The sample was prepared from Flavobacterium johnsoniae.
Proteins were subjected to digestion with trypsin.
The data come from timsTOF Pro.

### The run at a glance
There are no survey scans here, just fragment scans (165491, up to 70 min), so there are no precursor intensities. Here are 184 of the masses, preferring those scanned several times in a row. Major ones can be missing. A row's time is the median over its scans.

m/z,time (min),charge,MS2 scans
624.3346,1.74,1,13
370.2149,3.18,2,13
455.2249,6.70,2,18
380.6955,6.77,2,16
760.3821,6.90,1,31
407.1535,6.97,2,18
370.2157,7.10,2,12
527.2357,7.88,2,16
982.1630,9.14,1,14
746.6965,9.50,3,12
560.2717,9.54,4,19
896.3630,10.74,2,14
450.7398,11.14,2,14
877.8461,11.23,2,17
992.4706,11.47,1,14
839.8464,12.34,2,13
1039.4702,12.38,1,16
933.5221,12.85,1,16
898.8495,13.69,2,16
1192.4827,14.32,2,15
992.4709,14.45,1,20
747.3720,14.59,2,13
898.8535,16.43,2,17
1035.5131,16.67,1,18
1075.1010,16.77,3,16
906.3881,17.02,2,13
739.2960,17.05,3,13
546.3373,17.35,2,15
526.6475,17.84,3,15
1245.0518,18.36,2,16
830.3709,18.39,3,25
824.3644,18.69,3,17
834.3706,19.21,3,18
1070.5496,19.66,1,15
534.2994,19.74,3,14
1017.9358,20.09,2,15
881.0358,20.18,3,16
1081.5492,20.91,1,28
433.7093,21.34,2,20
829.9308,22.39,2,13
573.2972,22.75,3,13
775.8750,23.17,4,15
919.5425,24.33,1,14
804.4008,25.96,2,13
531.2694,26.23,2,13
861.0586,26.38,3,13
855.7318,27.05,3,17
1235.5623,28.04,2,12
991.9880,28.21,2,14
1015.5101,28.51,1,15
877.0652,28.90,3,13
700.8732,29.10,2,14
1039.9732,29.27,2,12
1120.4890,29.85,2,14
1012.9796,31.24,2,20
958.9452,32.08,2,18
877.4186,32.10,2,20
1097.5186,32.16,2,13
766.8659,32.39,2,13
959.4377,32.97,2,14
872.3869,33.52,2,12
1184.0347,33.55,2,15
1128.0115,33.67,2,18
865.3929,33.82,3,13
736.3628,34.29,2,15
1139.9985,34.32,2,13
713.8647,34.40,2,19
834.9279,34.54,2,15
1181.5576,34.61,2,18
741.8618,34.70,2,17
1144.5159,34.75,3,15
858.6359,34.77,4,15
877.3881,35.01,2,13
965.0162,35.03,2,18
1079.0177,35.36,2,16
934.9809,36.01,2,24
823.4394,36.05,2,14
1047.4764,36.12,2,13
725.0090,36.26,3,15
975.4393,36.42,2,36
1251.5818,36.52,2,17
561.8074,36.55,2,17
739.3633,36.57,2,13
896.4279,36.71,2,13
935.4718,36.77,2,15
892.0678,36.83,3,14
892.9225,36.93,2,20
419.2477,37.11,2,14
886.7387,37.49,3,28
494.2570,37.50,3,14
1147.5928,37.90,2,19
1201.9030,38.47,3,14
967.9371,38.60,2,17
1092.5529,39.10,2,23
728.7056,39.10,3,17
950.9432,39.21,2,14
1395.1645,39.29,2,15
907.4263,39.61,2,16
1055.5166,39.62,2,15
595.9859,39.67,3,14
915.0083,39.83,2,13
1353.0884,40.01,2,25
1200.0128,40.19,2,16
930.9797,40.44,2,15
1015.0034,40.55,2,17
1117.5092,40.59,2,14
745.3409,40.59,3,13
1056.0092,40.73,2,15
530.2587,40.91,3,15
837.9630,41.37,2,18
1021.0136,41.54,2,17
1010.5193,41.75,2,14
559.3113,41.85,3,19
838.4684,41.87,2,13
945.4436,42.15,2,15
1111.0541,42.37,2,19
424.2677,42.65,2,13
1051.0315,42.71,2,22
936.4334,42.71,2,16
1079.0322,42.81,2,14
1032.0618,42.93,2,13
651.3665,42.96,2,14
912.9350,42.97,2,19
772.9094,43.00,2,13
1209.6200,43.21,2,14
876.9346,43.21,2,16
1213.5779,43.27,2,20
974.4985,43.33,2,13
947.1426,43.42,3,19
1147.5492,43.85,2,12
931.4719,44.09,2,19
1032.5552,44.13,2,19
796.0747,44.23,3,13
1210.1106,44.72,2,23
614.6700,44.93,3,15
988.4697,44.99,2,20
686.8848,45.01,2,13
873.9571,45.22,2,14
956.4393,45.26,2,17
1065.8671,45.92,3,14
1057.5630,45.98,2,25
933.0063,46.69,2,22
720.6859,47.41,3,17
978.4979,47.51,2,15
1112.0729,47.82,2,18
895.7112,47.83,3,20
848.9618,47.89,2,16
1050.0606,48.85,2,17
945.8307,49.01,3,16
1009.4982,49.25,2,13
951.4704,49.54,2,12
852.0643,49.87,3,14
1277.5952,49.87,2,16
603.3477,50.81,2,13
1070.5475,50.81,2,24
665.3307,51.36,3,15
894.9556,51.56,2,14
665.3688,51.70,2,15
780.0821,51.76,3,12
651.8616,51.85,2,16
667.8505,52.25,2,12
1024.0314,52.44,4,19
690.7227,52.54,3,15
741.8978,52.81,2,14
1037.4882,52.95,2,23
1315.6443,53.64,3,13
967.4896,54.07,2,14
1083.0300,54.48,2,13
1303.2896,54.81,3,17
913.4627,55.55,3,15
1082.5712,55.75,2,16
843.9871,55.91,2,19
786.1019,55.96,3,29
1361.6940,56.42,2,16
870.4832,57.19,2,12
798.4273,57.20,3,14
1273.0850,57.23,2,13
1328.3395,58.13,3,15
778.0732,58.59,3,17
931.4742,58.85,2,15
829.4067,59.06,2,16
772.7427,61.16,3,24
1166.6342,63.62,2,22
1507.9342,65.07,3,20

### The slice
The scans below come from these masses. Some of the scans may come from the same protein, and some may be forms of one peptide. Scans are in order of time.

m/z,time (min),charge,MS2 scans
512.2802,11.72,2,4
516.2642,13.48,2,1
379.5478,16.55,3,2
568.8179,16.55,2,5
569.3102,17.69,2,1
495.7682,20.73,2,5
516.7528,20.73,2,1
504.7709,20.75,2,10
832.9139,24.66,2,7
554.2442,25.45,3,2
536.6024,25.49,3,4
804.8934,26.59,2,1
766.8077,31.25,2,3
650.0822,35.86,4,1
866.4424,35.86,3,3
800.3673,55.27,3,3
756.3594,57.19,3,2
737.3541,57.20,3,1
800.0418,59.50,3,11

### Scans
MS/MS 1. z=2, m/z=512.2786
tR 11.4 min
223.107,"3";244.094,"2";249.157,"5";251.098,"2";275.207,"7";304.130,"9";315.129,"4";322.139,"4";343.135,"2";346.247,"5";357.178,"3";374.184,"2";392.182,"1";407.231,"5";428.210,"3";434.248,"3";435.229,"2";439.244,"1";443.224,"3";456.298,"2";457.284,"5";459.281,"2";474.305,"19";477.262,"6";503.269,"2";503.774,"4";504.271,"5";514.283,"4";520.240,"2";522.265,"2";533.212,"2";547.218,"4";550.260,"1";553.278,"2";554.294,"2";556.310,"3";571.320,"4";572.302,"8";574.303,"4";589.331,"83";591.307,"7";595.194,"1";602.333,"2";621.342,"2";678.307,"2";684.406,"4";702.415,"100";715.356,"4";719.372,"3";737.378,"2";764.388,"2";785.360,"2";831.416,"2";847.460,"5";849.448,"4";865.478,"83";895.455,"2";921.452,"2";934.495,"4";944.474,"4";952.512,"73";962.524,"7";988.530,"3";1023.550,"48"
Top candidate: ASYIDQAKK
Estimated probability: 99%
Lower-ranked matches: none
From: L-glutamate gamma-semialdehyde dehydrogenase (SAMN05444388_101152, A0A1M5FX64)
Labelled peaks: 244.094: internal DQ, 275.207: y2, 304.130: b3-H2O, 315.129: internal DQA, 322.139: b3, 346.247: y3, 357.178: internal IDQ, 392.182: internal YID, 407.231: a4, 435.229: b4, 443.224: internal DQAK, 457.284: y4-NH3, 474.305: y4, 503.269: precursor-H2O 2+, 520.240: internal YIDQ, 550.260: b5, 571.320: y5-H2O, 572.302: y5-NH3, 589.331: y5, 678.307: b6, 684.406: y6-H2O, 702.415: y6, 847.460: y7-H2O, 865.478: y7, 934.495: y8-H2O, 952.512: y8, 1023.550: precursor

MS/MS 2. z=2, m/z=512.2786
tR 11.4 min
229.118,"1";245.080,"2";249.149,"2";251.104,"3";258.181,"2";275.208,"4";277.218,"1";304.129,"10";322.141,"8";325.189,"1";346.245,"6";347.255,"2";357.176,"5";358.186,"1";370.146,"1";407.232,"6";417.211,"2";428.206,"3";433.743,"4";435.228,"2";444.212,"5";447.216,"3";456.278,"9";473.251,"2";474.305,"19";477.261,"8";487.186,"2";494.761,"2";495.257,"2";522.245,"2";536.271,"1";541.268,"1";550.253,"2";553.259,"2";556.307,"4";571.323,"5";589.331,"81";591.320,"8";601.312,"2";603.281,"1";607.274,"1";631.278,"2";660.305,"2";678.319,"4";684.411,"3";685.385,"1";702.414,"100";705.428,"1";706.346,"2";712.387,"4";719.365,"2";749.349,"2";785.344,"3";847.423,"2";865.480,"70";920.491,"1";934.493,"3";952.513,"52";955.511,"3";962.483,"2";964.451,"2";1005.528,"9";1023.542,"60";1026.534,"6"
Same precursor as scan 1 and at about the same time. Shared peaks include that scan's b6, y2, y3, y4, y5, y6, y7 and y8.
Top candidate: ASYIDQAKK
Estimated probability: 99%
Lower-ranked matches: none
From: L-glutamate gamma-semialdehyde dehydrogenase (SAMN05444388_101152, A0A1M5FX64)
Labelled peaks: 229.118: internal ID, 251.104: internal SY, 258.181: y2-NH3, 275.208: y2, 304.129: b3-H2O, 322.141: b3, 346.245: y3, 357.176: internal IDQ, 407.232: a4, 417.211: b4-H2O, 435.228: b4, 474.305: y4, 550.253: b5, 571.323: y5-H2O, 589.331: y5, 660.305: b6-H2O, 678.319: b6, 684.411: y6-H2O, 685.385: y6-NH3, 702.414: y6, 749.349: b7, 865.480: y7, 934.493: y8-H2O, 952.513: y8

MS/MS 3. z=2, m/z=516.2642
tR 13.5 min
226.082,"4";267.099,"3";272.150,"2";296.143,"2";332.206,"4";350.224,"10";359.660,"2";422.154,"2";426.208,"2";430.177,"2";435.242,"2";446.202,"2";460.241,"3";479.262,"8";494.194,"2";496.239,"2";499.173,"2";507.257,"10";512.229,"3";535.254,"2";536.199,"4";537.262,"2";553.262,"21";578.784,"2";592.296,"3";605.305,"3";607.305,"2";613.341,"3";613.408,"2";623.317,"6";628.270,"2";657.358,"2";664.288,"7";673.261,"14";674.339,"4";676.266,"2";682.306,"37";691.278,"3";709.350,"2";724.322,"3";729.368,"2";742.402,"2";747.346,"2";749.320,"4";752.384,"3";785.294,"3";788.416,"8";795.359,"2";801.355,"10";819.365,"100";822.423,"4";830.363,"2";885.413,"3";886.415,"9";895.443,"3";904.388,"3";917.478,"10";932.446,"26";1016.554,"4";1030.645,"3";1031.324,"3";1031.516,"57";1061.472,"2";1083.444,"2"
Top candidate: VIHEGSFDK
Estimated probability: 99%
Lower-ranked matches: none
From: L-glutamate gamma-semialdehyde dehydrogenase (SAMN05444388_101152, A0A1M5FX64)
Labelled peaks: 332.206: b3-H2O, 479.262: b4, 496.239: y4, 507.257: precursor-H2O 2+, 535.254: y5-H2O, 553.262: y5, 605.305: b6-H2O, 623.317: b6, 682.306: y6, 801.355: y7-H2O, 819.365: y7, 885.413: b8, 932.446: y8, 1031.516: precursor

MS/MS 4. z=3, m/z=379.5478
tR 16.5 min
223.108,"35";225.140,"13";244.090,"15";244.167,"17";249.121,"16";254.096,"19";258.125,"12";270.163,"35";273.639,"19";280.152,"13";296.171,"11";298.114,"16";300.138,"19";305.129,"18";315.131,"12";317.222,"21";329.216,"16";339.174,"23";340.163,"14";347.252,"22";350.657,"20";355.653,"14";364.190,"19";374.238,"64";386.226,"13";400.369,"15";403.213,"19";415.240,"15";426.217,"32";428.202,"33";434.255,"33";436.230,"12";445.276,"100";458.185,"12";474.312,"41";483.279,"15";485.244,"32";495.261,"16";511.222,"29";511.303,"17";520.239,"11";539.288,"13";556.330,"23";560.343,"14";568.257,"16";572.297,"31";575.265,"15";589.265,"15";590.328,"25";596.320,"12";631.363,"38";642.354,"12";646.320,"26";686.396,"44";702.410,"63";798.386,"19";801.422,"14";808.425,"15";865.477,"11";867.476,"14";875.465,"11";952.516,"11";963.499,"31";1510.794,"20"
Compared with scan 1, this peptide measures about 113.08 Da heavier. The peaks in common include that scan's y4, y6, y7 and y8.
Top candidate: LASYIDQAKK
Estimated probability: 90%
Lower-ranked matches: none
From: L-glutamate gamma-semialdehyde dehydrogenase (SAMN05444388_101152, A0A1M5FX64)
Labelled peaks: 244.167: a3, 329.216: y3-NH3, 474.312: y4, 572.297: y5-NH3, 702.410: y6, 865.477: y7, 952.516: y8

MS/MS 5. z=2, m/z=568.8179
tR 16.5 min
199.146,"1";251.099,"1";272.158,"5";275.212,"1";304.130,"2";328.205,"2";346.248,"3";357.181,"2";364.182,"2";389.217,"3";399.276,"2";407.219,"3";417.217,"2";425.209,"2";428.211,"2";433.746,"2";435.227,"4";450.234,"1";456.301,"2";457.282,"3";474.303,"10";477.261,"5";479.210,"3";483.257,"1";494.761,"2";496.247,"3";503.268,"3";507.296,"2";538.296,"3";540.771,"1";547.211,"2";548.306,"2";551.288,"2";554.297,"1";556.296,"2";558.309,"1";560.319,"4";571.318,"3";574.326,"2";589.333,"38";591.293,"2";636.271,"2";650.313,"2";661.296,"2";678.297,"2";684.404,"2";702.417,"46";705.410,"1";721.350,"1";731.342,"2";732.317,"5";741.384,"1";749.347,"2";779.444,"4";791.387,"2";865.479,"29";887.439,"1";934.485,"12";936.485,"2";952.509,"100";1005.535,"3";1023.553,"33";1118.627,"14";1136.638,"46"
Same neutral mass as scan 4, in a different charge state and at about the same time. Shared peaks include scan 4's y4, y6, y7 and y8.
Top candidate: LASYIDQAKK
Estimated probability: 99%
Lower-ranked matches: none
From: L-glutamate gamma-semialdehyde dehydrogenase (SAMN05444388_101152, A0A1M5FX64)
Labelled peaks: 272.158: b3, 275.212: y2, 346.248: y3, 417.217: b4-H2O, 435.227: b4, 457.282: y4-NH3, 474.303: y4, 503.268: y9-H2O 2+, 548.306: b5, 571.318: y5-H2O, 589.333: y5, 684.404: y6-H2O, 702.417: y6, 791.387: b7, 865.479: y7, 934.485: y8-H2O, 952.509: y8, 1005.535: y9-H2O, 1023.553: y9, 1136.638: precursor

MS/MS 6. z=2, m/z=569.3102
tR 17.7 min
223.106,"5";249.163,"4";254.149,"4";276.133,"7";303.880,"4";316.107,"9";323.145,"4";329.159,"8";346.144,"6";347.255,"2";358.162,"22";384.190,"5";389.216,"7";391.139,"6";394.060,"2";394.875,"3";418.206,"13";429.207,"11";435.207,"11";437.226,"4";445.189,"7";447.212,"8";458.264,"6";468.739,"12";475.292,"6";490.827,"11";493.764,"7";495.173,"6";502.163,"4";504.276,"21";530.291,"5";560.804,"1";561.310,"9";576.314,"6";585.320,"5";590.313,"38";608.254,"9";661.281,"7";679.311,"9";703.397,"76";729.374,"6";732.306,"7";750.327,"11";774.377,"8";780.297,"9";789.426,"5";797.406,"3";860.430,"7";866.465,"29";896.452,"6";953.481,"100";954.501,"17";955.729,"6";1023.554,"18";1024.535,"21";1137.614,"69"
Top candidate: unassigned

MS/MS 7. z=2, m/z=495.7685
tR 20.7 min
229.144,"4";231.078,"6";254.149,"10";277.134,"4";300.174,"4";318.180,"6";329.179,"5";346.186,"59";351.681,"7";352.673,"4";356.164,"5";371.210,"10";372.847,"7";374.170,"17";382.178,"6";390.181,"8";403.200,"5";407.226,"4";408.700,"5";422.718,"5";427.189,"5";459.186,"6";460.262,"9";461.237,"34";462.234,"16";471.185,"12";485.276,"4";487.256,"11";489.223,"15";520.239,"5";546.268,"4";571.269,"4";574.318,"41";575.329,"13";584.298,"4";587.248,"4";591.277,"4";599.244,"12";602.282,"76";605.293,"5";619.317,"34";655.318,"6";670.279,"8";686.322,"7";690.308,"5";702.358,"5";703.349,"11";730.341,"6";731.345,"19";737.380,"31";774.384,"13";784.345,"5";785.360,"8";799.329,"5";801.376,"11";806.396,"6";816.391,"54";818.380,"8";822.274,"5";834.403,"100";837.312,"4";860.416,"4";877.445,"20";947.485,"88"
Top candidate: LAS[Dehydrated]YIDQAK
Estimated probability: 90%
Lower-ranked matches: none
From: L-glutamate gamma-semialdehyde dehydrogenase (SAMN05444388_101152, A0A1M5FX64)
Labelled peaks: 254.149: b3, 329.179: y3-NH3, 461.237: y4, 487.256: precursor-NH3 2+, 574.318: y5, 737.380: y6, 806.396: y7, 860.416: y8-NH3, 877.445: y8

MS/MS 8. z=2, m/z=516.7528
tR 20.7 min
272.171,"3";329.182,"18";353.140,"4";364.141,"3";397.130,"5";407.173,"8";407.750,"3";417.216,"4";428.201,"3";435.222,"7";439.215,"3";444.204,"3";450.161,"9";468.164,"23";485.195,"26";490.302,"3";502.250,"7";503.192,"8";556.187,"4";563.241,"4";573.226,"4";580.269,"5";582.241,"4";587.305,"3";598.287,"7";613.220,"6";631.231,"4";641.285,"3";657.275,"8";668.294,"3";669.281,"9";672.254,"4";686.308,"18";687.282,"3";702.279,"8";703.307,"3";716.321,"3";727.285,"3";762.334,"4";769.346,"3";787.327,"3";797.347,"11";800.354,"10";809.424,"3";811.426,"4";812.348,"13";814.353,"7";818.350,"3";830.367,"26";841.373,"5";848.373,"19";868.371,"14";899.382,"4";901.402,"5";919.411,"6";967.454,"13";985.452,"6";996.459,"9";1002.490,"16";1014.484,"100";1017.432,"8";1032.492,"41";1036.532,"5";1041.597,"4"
Compared with scan 5, this peptide measures about 104.13 Da lighter. The peaks in common include that scan's b4. Shifted by that mass: scan 5's y5 to 485.195 (y4 here), y6 to 598.287 (y5 here), y8 to 848.373 (y7 here), y9 to 919.411 (y8 here).
Top candidate: LASYIDQAK with an aluminium ion in place of three protons (+23.958 Da) (unlocalised)
Estimated probability: 90%
Lower-ranked matches: none
From: L-glutamate gamma-semialdehyde dehydrogenase (SAMN05444388_101152, A0A1M5FX64)
Labelled peaks: 329.182: y3-NH3, 417.216: b4-H2O, 435.222: b4, 468.164: y4-NH3, 485.195: y4, 580.269: y5-H2O, 598.287: y5, 669.281: b6-H2O, 687.282: b6, 797.347: b7-H2O, 830.367: y7-H2O, 848.373: y7, 868.371: b8-H2O, 901.402: y8-H2O, 919.411: y8, 1032.492: precursor

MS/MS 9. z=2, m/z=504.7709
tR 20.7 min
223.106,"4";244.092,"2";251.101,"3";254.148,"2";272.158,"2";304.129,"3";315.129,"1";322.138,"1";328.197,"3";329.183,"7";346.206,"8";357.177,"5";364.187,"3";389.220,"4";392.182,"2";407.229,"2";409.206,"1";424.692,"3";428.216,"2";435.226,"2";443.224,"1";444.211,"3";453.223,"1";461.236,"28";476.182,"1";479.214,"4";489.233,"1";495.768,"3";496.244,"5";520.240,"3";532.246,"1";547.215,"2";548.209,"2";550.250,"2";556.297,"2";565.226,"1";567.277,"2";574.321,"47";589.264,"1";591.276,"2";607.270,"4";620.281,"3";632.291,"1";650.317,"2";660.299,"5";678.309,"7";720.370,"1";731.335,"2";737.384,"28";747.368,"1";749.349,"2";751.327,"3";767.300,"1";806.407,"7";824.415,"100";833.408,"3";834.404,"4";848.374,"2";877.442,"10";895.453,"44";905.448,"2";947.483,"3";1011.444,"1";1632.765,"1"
Relative to scan 7, the neutral mass is about 18.00 Da heavier. The peaks in common include that scan's y4, y5 and y6. Shifted by that mass: scan 7's b3 to 272.158, y7 to 824.415, y8 to 895.453.
Top candidate: LASYIDQAK
Estimated probability: 99%
Lower-ranked matches: none
From: L-glutamate gamma-semialdehyde dehydrogenase (SAMN05444388_101152, A0A1M5FX64)
Labelled peaks: 223.106: internal SY-CO, 244.092: internal DQ, 251.101: internal SY, 254.148: b3-H2O, 272.158: b3, 304.129: internal ASY-H2O, 315.129: internal DQA, 322.138: internal ASY, 328.197: y3-H2O, 329.183: y3-NH3, 346.206: y3, 357.177: internal IDQ, 364.187: internal SYI, 392.182: internal YID, 407.229: a4, 428.216: internal IDQA, 435.226: b4, 443.224: y4-H2O, 444.211: y4-NH3, 461.236: y4, 479.214: internal SYID, 495.768: precursor-H2O 2+, 520.240: internal YIDQ, 574.321: y5, 737.384: y6, 806.407: y7-H2O, 824.415: y7, 877.442: y8-H2O, 895.453: y8

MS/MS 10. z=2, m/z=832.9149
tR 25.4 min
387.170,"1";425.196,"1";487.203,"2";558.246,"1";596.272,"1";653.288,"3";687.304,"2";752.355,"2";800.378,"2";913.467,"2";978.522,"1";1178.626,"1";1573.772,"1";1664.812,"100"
Top candidate: K[Carbamidomethyl]DADAEIIVGGNYDK
Estimated probability: 30%
Lower-ranked matches: [Carbamidomethyl]-KDADAEIIVGGNYDK, probability 5%
From: L-glutamate gamma-semialdehyde dehydrogenase (SAMN05444388_101152, A0A1M5FX64), if the peptide is right
Labelled peaks, taking the likeliest candidate: 425.196: y3, 558.246: b5, 596.272: y5, 653.288: y6, 687.304: b6, 752.355: y7, 800.378: b7, 913.467: b8, 978.522: y9, 1178.626: y11, 1664.812: precursor

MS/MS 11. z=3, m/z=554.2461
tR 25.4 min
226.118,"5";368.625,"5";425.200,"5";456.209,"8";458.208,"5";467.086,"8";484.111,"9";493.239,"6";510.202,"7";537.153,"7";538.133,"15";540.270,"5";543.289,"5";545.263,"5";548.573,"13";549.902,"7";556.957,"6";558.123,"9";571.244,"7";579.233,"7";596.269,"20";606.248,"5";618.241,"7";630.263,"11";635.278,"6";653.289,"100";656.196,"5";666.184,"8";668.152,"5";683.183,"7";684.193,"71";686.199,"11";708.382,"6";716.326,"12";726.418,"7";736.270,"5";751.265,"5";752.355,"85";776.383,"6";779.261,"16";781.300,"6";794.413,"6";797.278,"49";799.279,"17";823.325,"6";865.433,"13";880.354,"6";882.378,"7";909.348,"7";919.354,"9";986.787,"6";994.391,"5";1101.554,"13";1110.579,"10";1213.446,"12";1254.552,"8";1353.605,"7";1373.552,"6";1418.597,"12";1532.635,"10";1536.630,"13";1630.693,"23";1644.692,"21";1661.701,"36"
Top candidate: KDADAEIIVGGNYDK, carrying an iron(III) ion in place of three protons (+52.911 Da) at an undetermined site
Estimated probability: 90%
Lower-ranked matches: none
From: L-glutamate gamma-semialdehyde dehydrogenase (SAMN05444388_101152, A0A1M5FX64)
Labelled peaks: 226.118: b2-H2O, 425.200: y3, 548.573: precursor-NH3 3+, 579.233: y5-NH3, 596.269: y5, 635.278: y6-H2O, 653.289: y6, 683.183: b6, 752.355: y7, 865.433: y8, 909.348: b8, 1532.635: y14

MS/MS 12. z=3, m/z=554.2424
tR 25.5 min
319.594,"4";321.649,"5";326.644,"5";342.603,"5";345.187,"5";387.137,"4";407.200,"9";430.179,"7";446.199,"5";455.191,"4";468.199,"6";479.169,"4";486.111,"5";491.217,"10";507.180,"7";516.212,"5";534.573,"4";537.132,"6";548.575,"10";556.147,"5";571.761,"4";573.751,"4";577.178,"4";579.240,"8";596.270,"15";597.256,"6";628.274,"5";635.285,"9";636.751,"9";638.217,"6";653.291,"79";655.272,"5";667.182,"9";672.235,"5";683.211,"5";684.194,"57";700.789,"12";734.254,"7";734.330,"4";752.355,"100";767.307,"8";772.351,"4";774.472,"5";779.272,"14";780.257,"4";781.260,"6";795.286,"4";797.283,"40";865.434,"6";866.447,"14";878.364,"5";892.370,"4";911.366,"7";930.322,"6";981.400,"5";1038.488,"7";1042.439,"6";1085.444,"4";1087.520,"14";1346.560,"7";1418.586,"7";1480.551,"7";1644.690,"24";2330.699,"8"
Top candidate: KDADAEIIVGGNYDK, carrying an iron(III) ion in place of three protons (+52.911 Da) at an undetermined site
Estimated probability: 40%
Lower-ranked matches: none
From: L-glutamate gamma-semialdehyde dehydrogenase (SAMN05444388_101152, A0A1M5FX64), if the peptide is right
Labelled peaks: 407.200: y3-H2O, 579.240: y5-NH3, 596.270: y5, 635.285: y6-H2O, 653.291: y6, 700.789: y13-NH3 2+, 752.355: y7, 865.434: y8, 1346.560: y12

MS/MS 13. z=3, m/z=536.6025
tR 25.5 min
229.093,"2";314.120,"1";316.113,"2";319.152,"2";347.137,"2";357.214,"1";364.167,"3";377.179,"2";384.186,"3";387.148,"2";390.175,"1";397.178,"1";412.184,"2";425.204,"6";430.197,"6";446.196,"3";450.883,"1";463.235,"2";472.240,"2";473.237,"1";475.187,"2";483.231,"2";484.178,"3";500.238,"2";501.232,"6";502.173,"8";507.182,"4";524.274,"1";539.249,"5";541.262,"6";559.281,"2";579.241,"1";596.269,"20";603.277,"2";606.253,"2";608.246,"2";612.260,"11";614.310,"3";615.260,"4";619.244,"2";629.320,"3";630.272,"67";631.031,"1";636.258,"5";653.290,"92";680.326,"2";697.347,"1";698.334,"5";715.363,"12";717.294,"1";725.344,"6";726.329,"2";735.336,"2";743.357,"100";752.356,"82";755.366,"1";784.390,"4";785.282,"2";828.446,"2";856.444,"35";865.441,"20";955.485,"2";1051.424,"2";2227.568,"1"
Relative to scan 11, the neutral mass is about 52.93 Da lighter. Shared peaks include that scan's y3, y5, y6, y7 and y8.
Top candidate: KDADAEIIVGGNYDK
Estimated probability: 99%
Lower-ranked matches: none
From: L-glutamate gamma-semialdehyde dehydrogenase (SAMN05444388_101152, A0A1M5FX64)
Labelled peaks: 229.093: internal GGN, 316.113: internal DAE, 412.184: b4-H2O, 425.204: y3, 430.197: b4, 473.237: a5, 501.232: b5, 539.249: y4, 579.241: y5-NH3, 596.269: y5, 612.260: b6-H2O, 630.272: b6, 636.258: y6-NH3, 653.290: y6, 715.363: a7, 725.344: b7-H2O, 726.329: b7-NH3, 735.336: y7-NH3, 743.357: b7, 752.356: y7, 828.446: a8, 856.444: b8, 865.441: y8

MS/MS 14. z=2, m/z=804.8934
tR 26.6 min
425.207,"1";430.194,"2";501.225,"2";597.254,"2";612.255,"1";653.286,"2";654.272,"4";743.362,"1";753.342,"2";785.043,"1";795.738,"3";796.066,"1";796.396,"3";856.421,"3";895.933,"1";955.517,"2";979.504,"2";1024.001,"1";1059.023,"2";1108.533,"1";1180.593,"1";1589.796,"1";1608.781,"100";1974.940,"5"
Relative to scan 13, the neutral mass is about 0.99 Da heavier. Recurring here: that scan's b4, b5, b7 and y3. Moved by the same mass: that scan's y5 to 597.254, y6 to 654.272, y7 to 753.342.
Top candidate: KDADAEIIVGGN[Deamidated]YDK
Estimated probability: 85%
Lower-ranked matches: none
From: L-glutamate gamma-semialdehyde dehydrogenase (SAMN05444388_101152, A0A1M5FX64)
Labelled peaks: 425.207: y3, 430.194: b4, 501.225: b5, 597.254: y5, 612.255: b6-H2O, 654.272: y6, 743.362: b7, 753.342: y7, 955.517: b9, 979.504: y9, 1108.533: y10, 1608.781: precursor

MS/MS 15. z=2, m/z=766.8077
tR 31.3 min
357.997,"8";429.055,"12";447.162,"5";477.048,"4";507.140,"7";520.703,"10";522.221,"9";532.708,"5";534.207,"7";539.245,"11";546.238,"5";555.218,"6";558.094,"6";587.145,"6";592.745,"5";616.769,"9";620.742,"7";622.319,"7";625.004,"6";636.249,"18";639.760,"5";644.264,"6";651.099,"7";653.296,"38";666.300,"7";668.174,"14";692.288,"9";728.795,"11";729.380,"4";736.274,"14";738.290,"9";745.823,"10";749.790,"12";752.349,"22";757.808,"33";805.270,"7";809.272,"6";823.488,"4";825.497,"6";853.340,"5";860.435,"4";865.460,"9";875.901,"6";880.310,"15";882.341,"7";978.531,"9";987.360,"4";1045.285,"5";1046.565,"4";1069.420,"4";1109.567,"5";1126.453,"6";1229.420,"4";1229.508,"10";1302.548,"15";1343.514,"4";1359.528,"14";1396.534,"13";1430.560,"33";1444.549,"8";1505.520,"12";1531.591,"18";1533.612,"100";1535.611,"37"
Top candidate: DADAEIIVGGNYDK and an iron(III) ion in place of three protons (+52.911 Da), position not fixed by the fragments
Estimated probability: 40%
Lower-ranked matches: none
From: L-glutamate gamma-semialdehyde dehydrogenase (SAMN05444388_101152, A0A1M5FX64), if the peptide is right
Labelled peaks: 522.221: y4-NH3, 539.245: y4, 653.296: y6, 668.174: b6, 752.349: y7, 757.808: precursor-H2O 2+, 880.310: b8, 978.531: y9

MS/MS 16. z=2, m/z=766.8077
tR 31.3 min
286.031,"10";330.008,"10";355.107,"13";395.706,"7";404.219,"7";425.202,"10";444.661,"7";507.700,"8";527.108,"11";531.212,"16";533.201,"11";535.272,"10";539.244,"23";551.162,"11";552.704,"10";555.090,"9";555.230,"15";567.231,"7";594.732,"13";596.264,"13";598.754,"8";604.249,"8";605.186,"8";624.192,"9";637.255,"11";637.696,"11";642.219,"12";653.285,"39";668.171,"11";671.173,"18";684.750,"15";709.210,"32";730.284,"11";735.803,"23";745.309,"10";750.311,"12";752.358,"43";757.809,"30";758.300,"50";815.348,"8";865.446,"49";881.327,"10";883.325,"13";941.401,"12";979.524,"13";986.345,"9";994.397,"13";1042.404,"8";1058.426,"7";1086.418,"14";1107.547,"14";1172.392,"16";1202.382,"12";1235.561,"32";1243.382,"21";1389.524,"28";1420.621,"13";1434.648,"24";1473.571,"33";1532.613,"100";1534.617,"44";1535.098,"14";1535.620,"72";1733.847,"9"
Against scan 11, the neutral mass is about 128.12 Da lighter. Recurring here: that scan's y3, y5, y6, y7 and y8.
Top candidate: DADAEIIVGGNYDK + an iron(III) ion in place of three protons (+52.911 Da) (site open)
Estimated probability: 90%
Lower-ranked matches: none
From: L-glutamate gamma-semialdehyde dehydrogenase (SAMN05444388_101152, A0A1M5FX64)
Labelled peaks: 425.202: y3, 539.244: y4, 555.090: b5, 596.264: y5, 653.285: y6, 668.171: b6, 752.358: y7, 757.809: precursor-H2O 2+, 758.300: precursor-NH3 2+, 865.446: y8, 1532.613: precursor

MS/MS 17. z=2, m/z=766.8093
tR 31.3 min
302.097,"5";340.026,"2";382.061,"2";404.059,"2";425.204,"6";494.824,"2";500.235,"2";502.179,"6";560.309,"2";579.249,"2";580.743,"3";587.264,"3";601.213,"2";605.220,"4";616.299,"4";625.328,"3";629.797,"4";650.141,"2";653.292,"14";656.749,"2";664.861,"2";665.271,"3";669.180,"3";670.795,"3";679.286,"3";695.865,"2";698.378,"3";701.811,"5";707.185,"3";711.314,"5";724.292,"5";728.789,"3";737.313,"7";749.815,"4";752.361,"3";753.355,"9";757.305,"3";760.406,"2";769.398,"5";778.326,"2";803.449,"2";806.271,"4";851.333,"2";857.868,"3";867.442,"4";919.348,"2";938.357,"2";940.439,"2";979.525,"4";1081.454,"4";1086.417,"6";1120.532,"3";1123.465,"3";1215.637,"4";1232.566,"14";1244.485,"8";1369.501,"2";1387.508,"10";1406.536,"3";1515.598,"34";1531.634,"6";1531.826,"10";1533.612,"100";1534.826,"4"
Top candidate: DADAEIIVGGNYDK with an iron(III) ion in place of three protons (+52.911 Da) (unlocalised)
Estimated probability: 40%
Lower-ranked matches: none
From: L-glutamate gamma-semialdehyde dehydrogenase (SAMN05444388_101152, A0A1M5FX64), if the peptide is right
Labelled peaks: 302.097: b3, 425.204: y3, 579.249: y5-NH3, 580.743: y10 2+, 653.292: y6, 665.271: y12-NH3 2+, 752.361: y7, 919.348: b9-H2O, 1369.501: b13-NH3

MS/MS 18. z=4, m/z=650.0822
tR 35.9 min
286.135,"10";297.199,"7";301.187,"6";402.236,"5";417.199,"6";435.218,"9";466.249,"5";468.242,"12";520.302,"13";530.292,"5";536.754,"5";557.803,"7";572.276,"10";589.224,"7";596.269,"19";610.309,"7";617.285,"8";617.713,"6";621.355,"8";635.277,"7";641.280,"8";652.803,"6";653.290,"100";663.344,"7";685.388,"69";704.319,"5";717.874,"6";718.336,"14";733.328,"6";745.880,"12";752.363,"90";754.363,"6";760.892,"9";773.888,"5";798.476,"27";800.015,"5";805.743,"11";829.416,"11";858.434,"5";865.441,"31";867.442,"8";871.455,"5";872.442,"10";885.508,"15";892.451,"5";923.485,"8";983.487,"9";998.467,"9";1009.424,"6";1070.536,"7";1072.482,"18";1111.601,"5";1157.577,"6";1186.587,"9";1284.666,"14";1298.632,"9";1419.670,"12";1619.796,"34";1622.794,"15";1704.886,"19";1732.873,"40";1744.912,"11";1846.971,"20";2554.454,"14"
Relative to scan 13, this peptide measures about 989.51 Da heavier. Recurring here: scan 13's y5, y6, y7 and y8. Moved by the same mass: scan 13's b6 to 1619.796 (b15 here), b7 to 1732.873 (b16 here).
Top candidate: LASYIDQAKKDADAEIIVGGNYDK
Estimated probability: 90%
Lower-ranked matches: none
From: L-glutamate gamma-semialdehyde dehydrogenase (SAMN05444388_101152, A0A1M5FX64)
Labelled peaks: 530.292: b5-H2O, 596.269: y5, 635.277: y6-H2O, 653.290: y6, 663.344: b6, 745.880: b14 2+, 752.363: y7, 858.434: b16-NH3 2+, 865.441: y8, 923.485: b17 2+, 1619.796: b15, 1704.886: a16, 1732.873: b16

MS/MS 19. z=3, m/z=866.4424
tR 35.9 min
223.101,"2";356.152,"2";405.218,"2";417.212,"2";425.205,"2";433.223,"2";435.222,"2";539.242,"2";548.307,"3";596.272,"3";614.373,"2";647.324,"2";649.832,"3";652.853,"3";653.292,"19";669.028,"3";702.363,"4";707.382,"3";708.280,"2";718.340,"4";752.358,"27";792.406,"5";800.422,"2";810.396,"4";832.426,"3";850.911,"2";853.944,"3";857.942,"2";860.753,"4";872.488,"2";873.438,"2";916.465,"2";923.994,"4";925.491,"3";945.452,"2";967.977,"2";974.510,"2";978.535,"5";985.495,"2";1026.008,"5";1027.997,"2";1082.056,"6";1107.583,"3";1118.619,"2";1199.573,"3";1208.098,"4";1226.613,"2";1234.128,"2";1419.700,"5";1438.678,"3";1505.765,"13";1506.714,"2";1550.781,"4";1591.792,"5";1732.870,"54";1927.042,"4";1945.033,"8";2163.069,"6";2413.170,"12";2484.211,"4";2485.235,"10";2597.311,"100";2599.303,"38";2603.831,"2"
The same neutral mass as scan 18, in a different charge state and at about the same time. Shared peaks include scan 18's b16, y5, y6 and y7.
Top candidate: LASYIDQAKKDADAEIIVGGNYDK
Estimated probability: 99%
Lower-ranked matches: none
From: L-glutamate gamma-semialdehyde dehydrogenase (SAMN05444388_101152, A0A1M5FX64)
Labelled peaks: 417.212: b4-H2O, 425.205: y3, 433.223: y8 2+, 435.222: b4, 539.242: y4, 548.307: b5, 596.272: y5, 647.324: y12 2+, 652.853: b12 2+, 653.292: y6, 752.358: y7, 810.396: b15 2+, 857.942: b16-H2O 2+, 860.753: precursor-NH3 3+, 967.977: y18 2+, 978.535: y9, 1082.056: y20 2+, 1107.583: y10, 1118.619: b10, 1419.700: b13, 1732.870: b16, 1927.042: b18-H2O, 1945.033: b18, 2163.069: y20, 2413.170: y22, 2484.211: y23, 2485.235: y23 13C, 2597.311: precursor

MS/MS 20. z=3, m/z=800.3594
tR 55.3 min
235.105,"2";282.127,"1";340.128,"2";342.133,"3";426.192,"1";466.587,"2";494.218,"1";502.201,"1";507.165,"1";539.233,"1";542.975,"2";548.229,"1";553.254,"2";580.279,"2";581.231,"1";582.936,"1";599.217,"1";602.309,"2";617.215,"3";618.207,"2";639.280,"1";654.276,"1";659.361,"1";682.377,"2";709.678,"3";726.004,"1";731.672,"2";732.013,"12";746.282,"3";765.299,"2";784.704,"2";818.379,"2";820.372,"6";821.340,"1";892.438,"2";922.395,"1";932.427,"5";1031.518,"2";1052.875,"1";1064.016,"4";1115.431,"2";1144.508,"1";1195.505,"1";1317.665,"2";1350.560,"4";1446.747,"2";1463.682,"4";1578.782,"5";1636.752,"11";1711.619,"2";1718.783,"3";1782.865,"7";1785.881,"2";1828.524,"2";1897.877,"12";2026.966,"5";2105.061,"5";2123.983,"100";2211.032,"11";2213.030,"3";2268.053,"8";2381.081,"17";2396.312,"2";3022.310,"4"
Top candidate: MGSPEDFGN[Deamidated]FITAVIHEGSFDK
Estimated probability: 55%
Lower-ranked matches: none
From: L-glutamate gamma-semialdehyde dehydrogenase (SAMN05444388_101152, A0A1M5FX64), if the peptide is right
Labelled peaks: 342.133: internal PED, 502.201: b5, 553.254: y5, 599.217: b6-H2O, 602.309: y11 2+, 617.215: b6, 746.282: b7-H2O, 1031.518: y9, 1350.560: b13-H2O, 1446.747: y13-NH3, 1578.782: y14, 1782.865: y16, 1897.877: y17, 2026.966: y18, 2123.983: y19, 2211.032: y20, 2268.053: y21

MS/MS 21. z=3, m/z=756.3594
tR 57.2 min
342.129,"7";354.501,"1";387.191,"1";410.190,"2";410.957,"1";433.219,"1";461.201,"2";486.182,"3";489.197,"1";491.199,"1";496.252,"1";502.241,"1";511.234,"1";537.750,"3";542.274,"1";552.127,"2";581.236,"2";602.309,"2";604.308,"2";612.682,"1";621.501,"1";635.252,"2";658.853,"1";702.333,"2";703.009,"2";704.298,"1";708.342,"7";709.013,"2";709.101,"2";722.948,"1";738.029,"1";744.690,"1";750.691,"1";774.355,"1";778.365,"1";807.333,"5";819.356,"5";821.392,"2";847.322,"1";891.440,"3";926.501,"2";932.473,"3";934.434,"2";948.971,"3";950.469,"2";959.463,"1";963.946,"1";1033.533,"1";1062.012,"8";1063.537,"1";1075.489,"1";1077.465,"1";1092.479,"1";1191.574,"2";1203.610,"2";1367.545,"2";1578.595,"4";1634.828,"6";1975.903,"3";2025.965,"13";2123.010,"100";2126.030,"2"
Top candidate: GSPEDFGNFITAVIHEGSFDK
Estimated probability: 90%
Lower-ranked matches: none
From: L-glutamate gamma-semialdehyde dehydrogenase (SAMN05444388_101152, A0A1M5FX64)
Labelled peaks: 342.129: internal PED, 410.190: y7 2+, 486.182: b5, 489.197: internal PEDF, 496.252: y4, 602.309: y11 2+, 658.853: y12 2+, 708.342: y19 3+, 750.691: precursor-NH3 3+, 819.356: y7, 891.440: y16 2+, 948.971: y17 2+, 1062.012: y19 2+, 1203.610: y11, 1634.828: y15, 2025.965: y18, 2123.010: y19

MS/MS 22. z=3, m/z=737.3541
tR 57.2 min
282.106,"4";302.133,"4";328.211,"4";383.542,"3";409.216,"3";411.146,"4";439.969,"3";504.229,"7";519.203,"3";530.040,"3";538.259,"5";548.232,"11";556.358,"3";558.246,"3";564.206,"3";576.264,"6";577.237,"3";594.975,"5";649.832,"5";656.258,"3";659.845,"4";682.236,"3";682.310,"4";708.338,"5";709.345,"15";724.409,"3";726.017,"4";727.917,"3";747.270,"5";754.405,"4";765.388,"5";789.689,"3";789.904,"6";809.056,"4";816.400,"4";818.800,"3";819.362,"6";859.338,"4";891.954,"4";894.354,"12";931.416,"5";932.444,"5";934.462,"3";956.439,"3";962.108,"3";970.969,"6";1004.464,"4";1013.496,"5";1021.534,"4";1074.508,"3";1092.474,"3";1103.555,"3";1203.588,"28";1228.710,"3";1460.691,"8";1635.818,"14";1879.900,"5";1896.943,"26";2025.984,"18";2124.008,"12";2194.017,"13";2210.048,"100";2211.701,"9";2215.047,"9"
Compared with scan 21, the neutral mass is about 57.02 Da lighter. Shared peaks include scan 21's y7, y11 and y18.
Top candidate: SPEDFGNFITAVIHEGSFDK
Estimated probability: 65%
Lower-ranked matches: none
From: L-glutamate gamma-semialdehyde dehydrogenase (SAMN05444388_101152, A0A1M5FX64), if the peptide is right
Labelled peaks: 409.216: y3, 411.146: b4-H2O, 649.832: y12-H2O 2+, 682.310: y6, 819.362: y7, 894.354: b8, 932.444: y8, 1004.464: y18-H2O 2+, 1013.496: y18 2+, 1203.588: y11, 1879.900: y17-NH3, 1896.943: y17, 2025.984: y18, 2210.048: precursor

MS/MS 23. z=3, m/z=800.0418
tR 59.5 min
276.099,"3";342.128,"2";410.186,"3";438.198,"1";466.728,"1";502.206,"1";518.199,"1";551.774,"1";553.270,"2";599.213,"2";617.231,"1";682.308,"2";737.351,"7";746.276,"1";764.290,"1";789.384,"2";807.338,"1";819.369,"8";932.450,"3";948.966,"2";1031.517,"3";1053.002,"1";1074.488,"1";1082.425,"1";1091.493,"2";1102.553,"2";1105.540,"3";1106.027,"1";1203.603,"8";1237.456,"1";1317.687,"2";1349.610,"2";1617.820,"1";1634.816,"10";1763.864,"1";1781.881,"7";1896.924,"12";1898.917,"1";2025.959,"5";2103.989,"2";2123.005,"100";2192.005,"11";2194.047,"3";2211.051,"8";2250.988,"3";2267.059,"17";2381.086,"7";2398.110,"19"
Against scan 21, the neutral mass is about 131.05 Da heavier. Shared peaks include that scan's y7, y7 2+, y11, y15, y17 2+, y18 and y19. Shifted by that mass: scan 21's b5 to 617.231 (b6 here).
Top candidate: MGSPEDFGNFITAVIHEGSFDK
Estimated probability: 99%
Lower-ranked matches: none
From: L-glutamate gamma-semialdehyde dehydrogenase (SAMN05444388_101152, A0A1M5FX64)
Labelled peaks: 276.099: b3, 342.128: internal PED, 410.186: y7 2+, 466.728: y8 2+, 502.206: b5, 551.774: y10 2+, 553.270: y5, 599.213: b6-H2O, 617.231: b6, 682.308: y6, 737.351: y20 3+, 746.276: b7-H2O, 764.290: b7, 819.369: y7, 932.450: y8, 948.966: y17 2+, 1031.517: y9, 1053.002: y19-H2O 2+, 1082.425: b10, 1102.553: y10, 1105.540: y20 2+, 1203.603: y11, 1349.610: b13-H2O, 1617.820: y15-NH3, 1634.816: y15, 1763.864: y16-H2O, 1781.881: y16, 1896.924: y17, 2025.959: y18, 2123.005: y19, 2192.005: y20-H2O, 2267.059: y21, 2398.110: precursor

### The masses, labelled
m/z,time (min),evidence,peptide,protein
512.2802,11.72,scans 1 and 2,ASYIDQAKK,L-glutamate gamma-semialdehyde dehydrogenase (A0A1M5FX64)
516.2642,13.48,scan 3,VIHEGSFDK,L-glutamate gamma-semialdehyde dehydrogenase (A0A1M5FX64)
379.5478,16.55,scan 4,LASYIDQAKK,L-glutamate gamma-semialdehyde dehydrogenase (A0A1M5FX64)
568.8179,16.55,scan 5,LASYIDQAKK,L-glutamate gamma-semialdehyde dehydrogenase (A0A1M5FX64)
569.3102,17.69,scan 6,not assigned,-
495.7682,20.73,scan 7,LAS[Dehydrated]YIDQAK,L-glutamate gamma-semialdehyde dehydrogenase (A0A1M5FX64)
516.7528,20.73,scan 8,"LASYIDQAK, carrying an aluminium ion in place of three protons (+23.958 Da) at an undetermined site",L-glutamate gamma-semialdehyde dehydrogenase (A0A1M5FX64)
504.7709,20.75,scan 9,LASYIDQAK,L-glutamate gamma-semialdehyde dehydrogenase (A0A1M5FX64)
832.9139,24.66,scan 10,K[Carbamidomethyl]DADAEIIVGGNYDK (only a guess),"L-glutamate gamma-semialdehyde dehydrogenase (A0A1M5FX64), if the peptide is right"
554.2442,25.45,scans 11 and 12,"KDADAEIIVGGNYDK, carrying an iron(III) ion in place of three protons (+52.911 Da) at an undetermined site",L-glutamate gamma-semialdehyde dehydrogenase (A0A1M5FX64)
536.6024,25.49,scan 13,KDADAEIIVGGNYDK,L-glutamate gamma-semialdehyde dehydrogenase (A0A1M5FX64)
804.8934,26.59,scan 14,KDADAEIIVGGN[Deamidated]YDK,L-glutamate gamma-semialdehyde dehydrogenase (A0A1M5FX64)
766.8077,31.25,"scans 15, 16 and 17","DADAEIIVGGNYDK and an iron(III) ion in place of three protons (+52.911 Da), position not fixed by the fragments",L-glutamate gamma-semialdehyde dehydrogenase (A0A1M5FX64)
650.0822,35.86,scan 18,LASYIDQAKKDADAEIIVGGNYDK,L-glutamate gamma-semialdehyde dehydrogenase (A0A1M5FX64)
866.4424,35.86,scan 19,LASYIDQAKKDADAEIIVGGNYDK,L-glutamate gamma-semialdehyde dehydrogenase (A0A1M5FX64)
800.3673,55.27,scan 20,MGSPEDFGN[Deamidated]FITAVIHEGSFDK (uncertain),"L-glutamate gamma-semialdehyde dehydrogenase (A0A1M5FX64), if the peptide is right"
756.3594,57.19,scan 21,GSPEDFGNFITAVIHEGSFDK,L-glutamate gamma-semialdehyde dehydrogenase (A0A1M5FX64)
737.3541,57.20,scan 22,SPEDFGNFITAVIHEGSFDK (uncertain),"L-glutamate gamma-semialdehyde dehydrogenase (A0A1M5FX64), if the peptide is right"
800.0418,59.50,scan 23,MGSPEDFGNFITAVIHEGSFDK,L-glutamate gamma-semialdehyde dehydrogenase (A0A1M5FX64)

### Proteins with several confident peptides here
- Scans 1, 2, 3, 4, 5, 7, 8, 9, 11, 13, 14, 16, 18, 19, 21 and 23: 9 peptides of L-glutamate gamma-semialdehyde dehydrogenase (SAMN05444388_101152, A0A1M5FX64). These scans cover residues 356-401 of its 541 residues. Scans 10, 12, 15, 17, 20 and 22 may belong here too.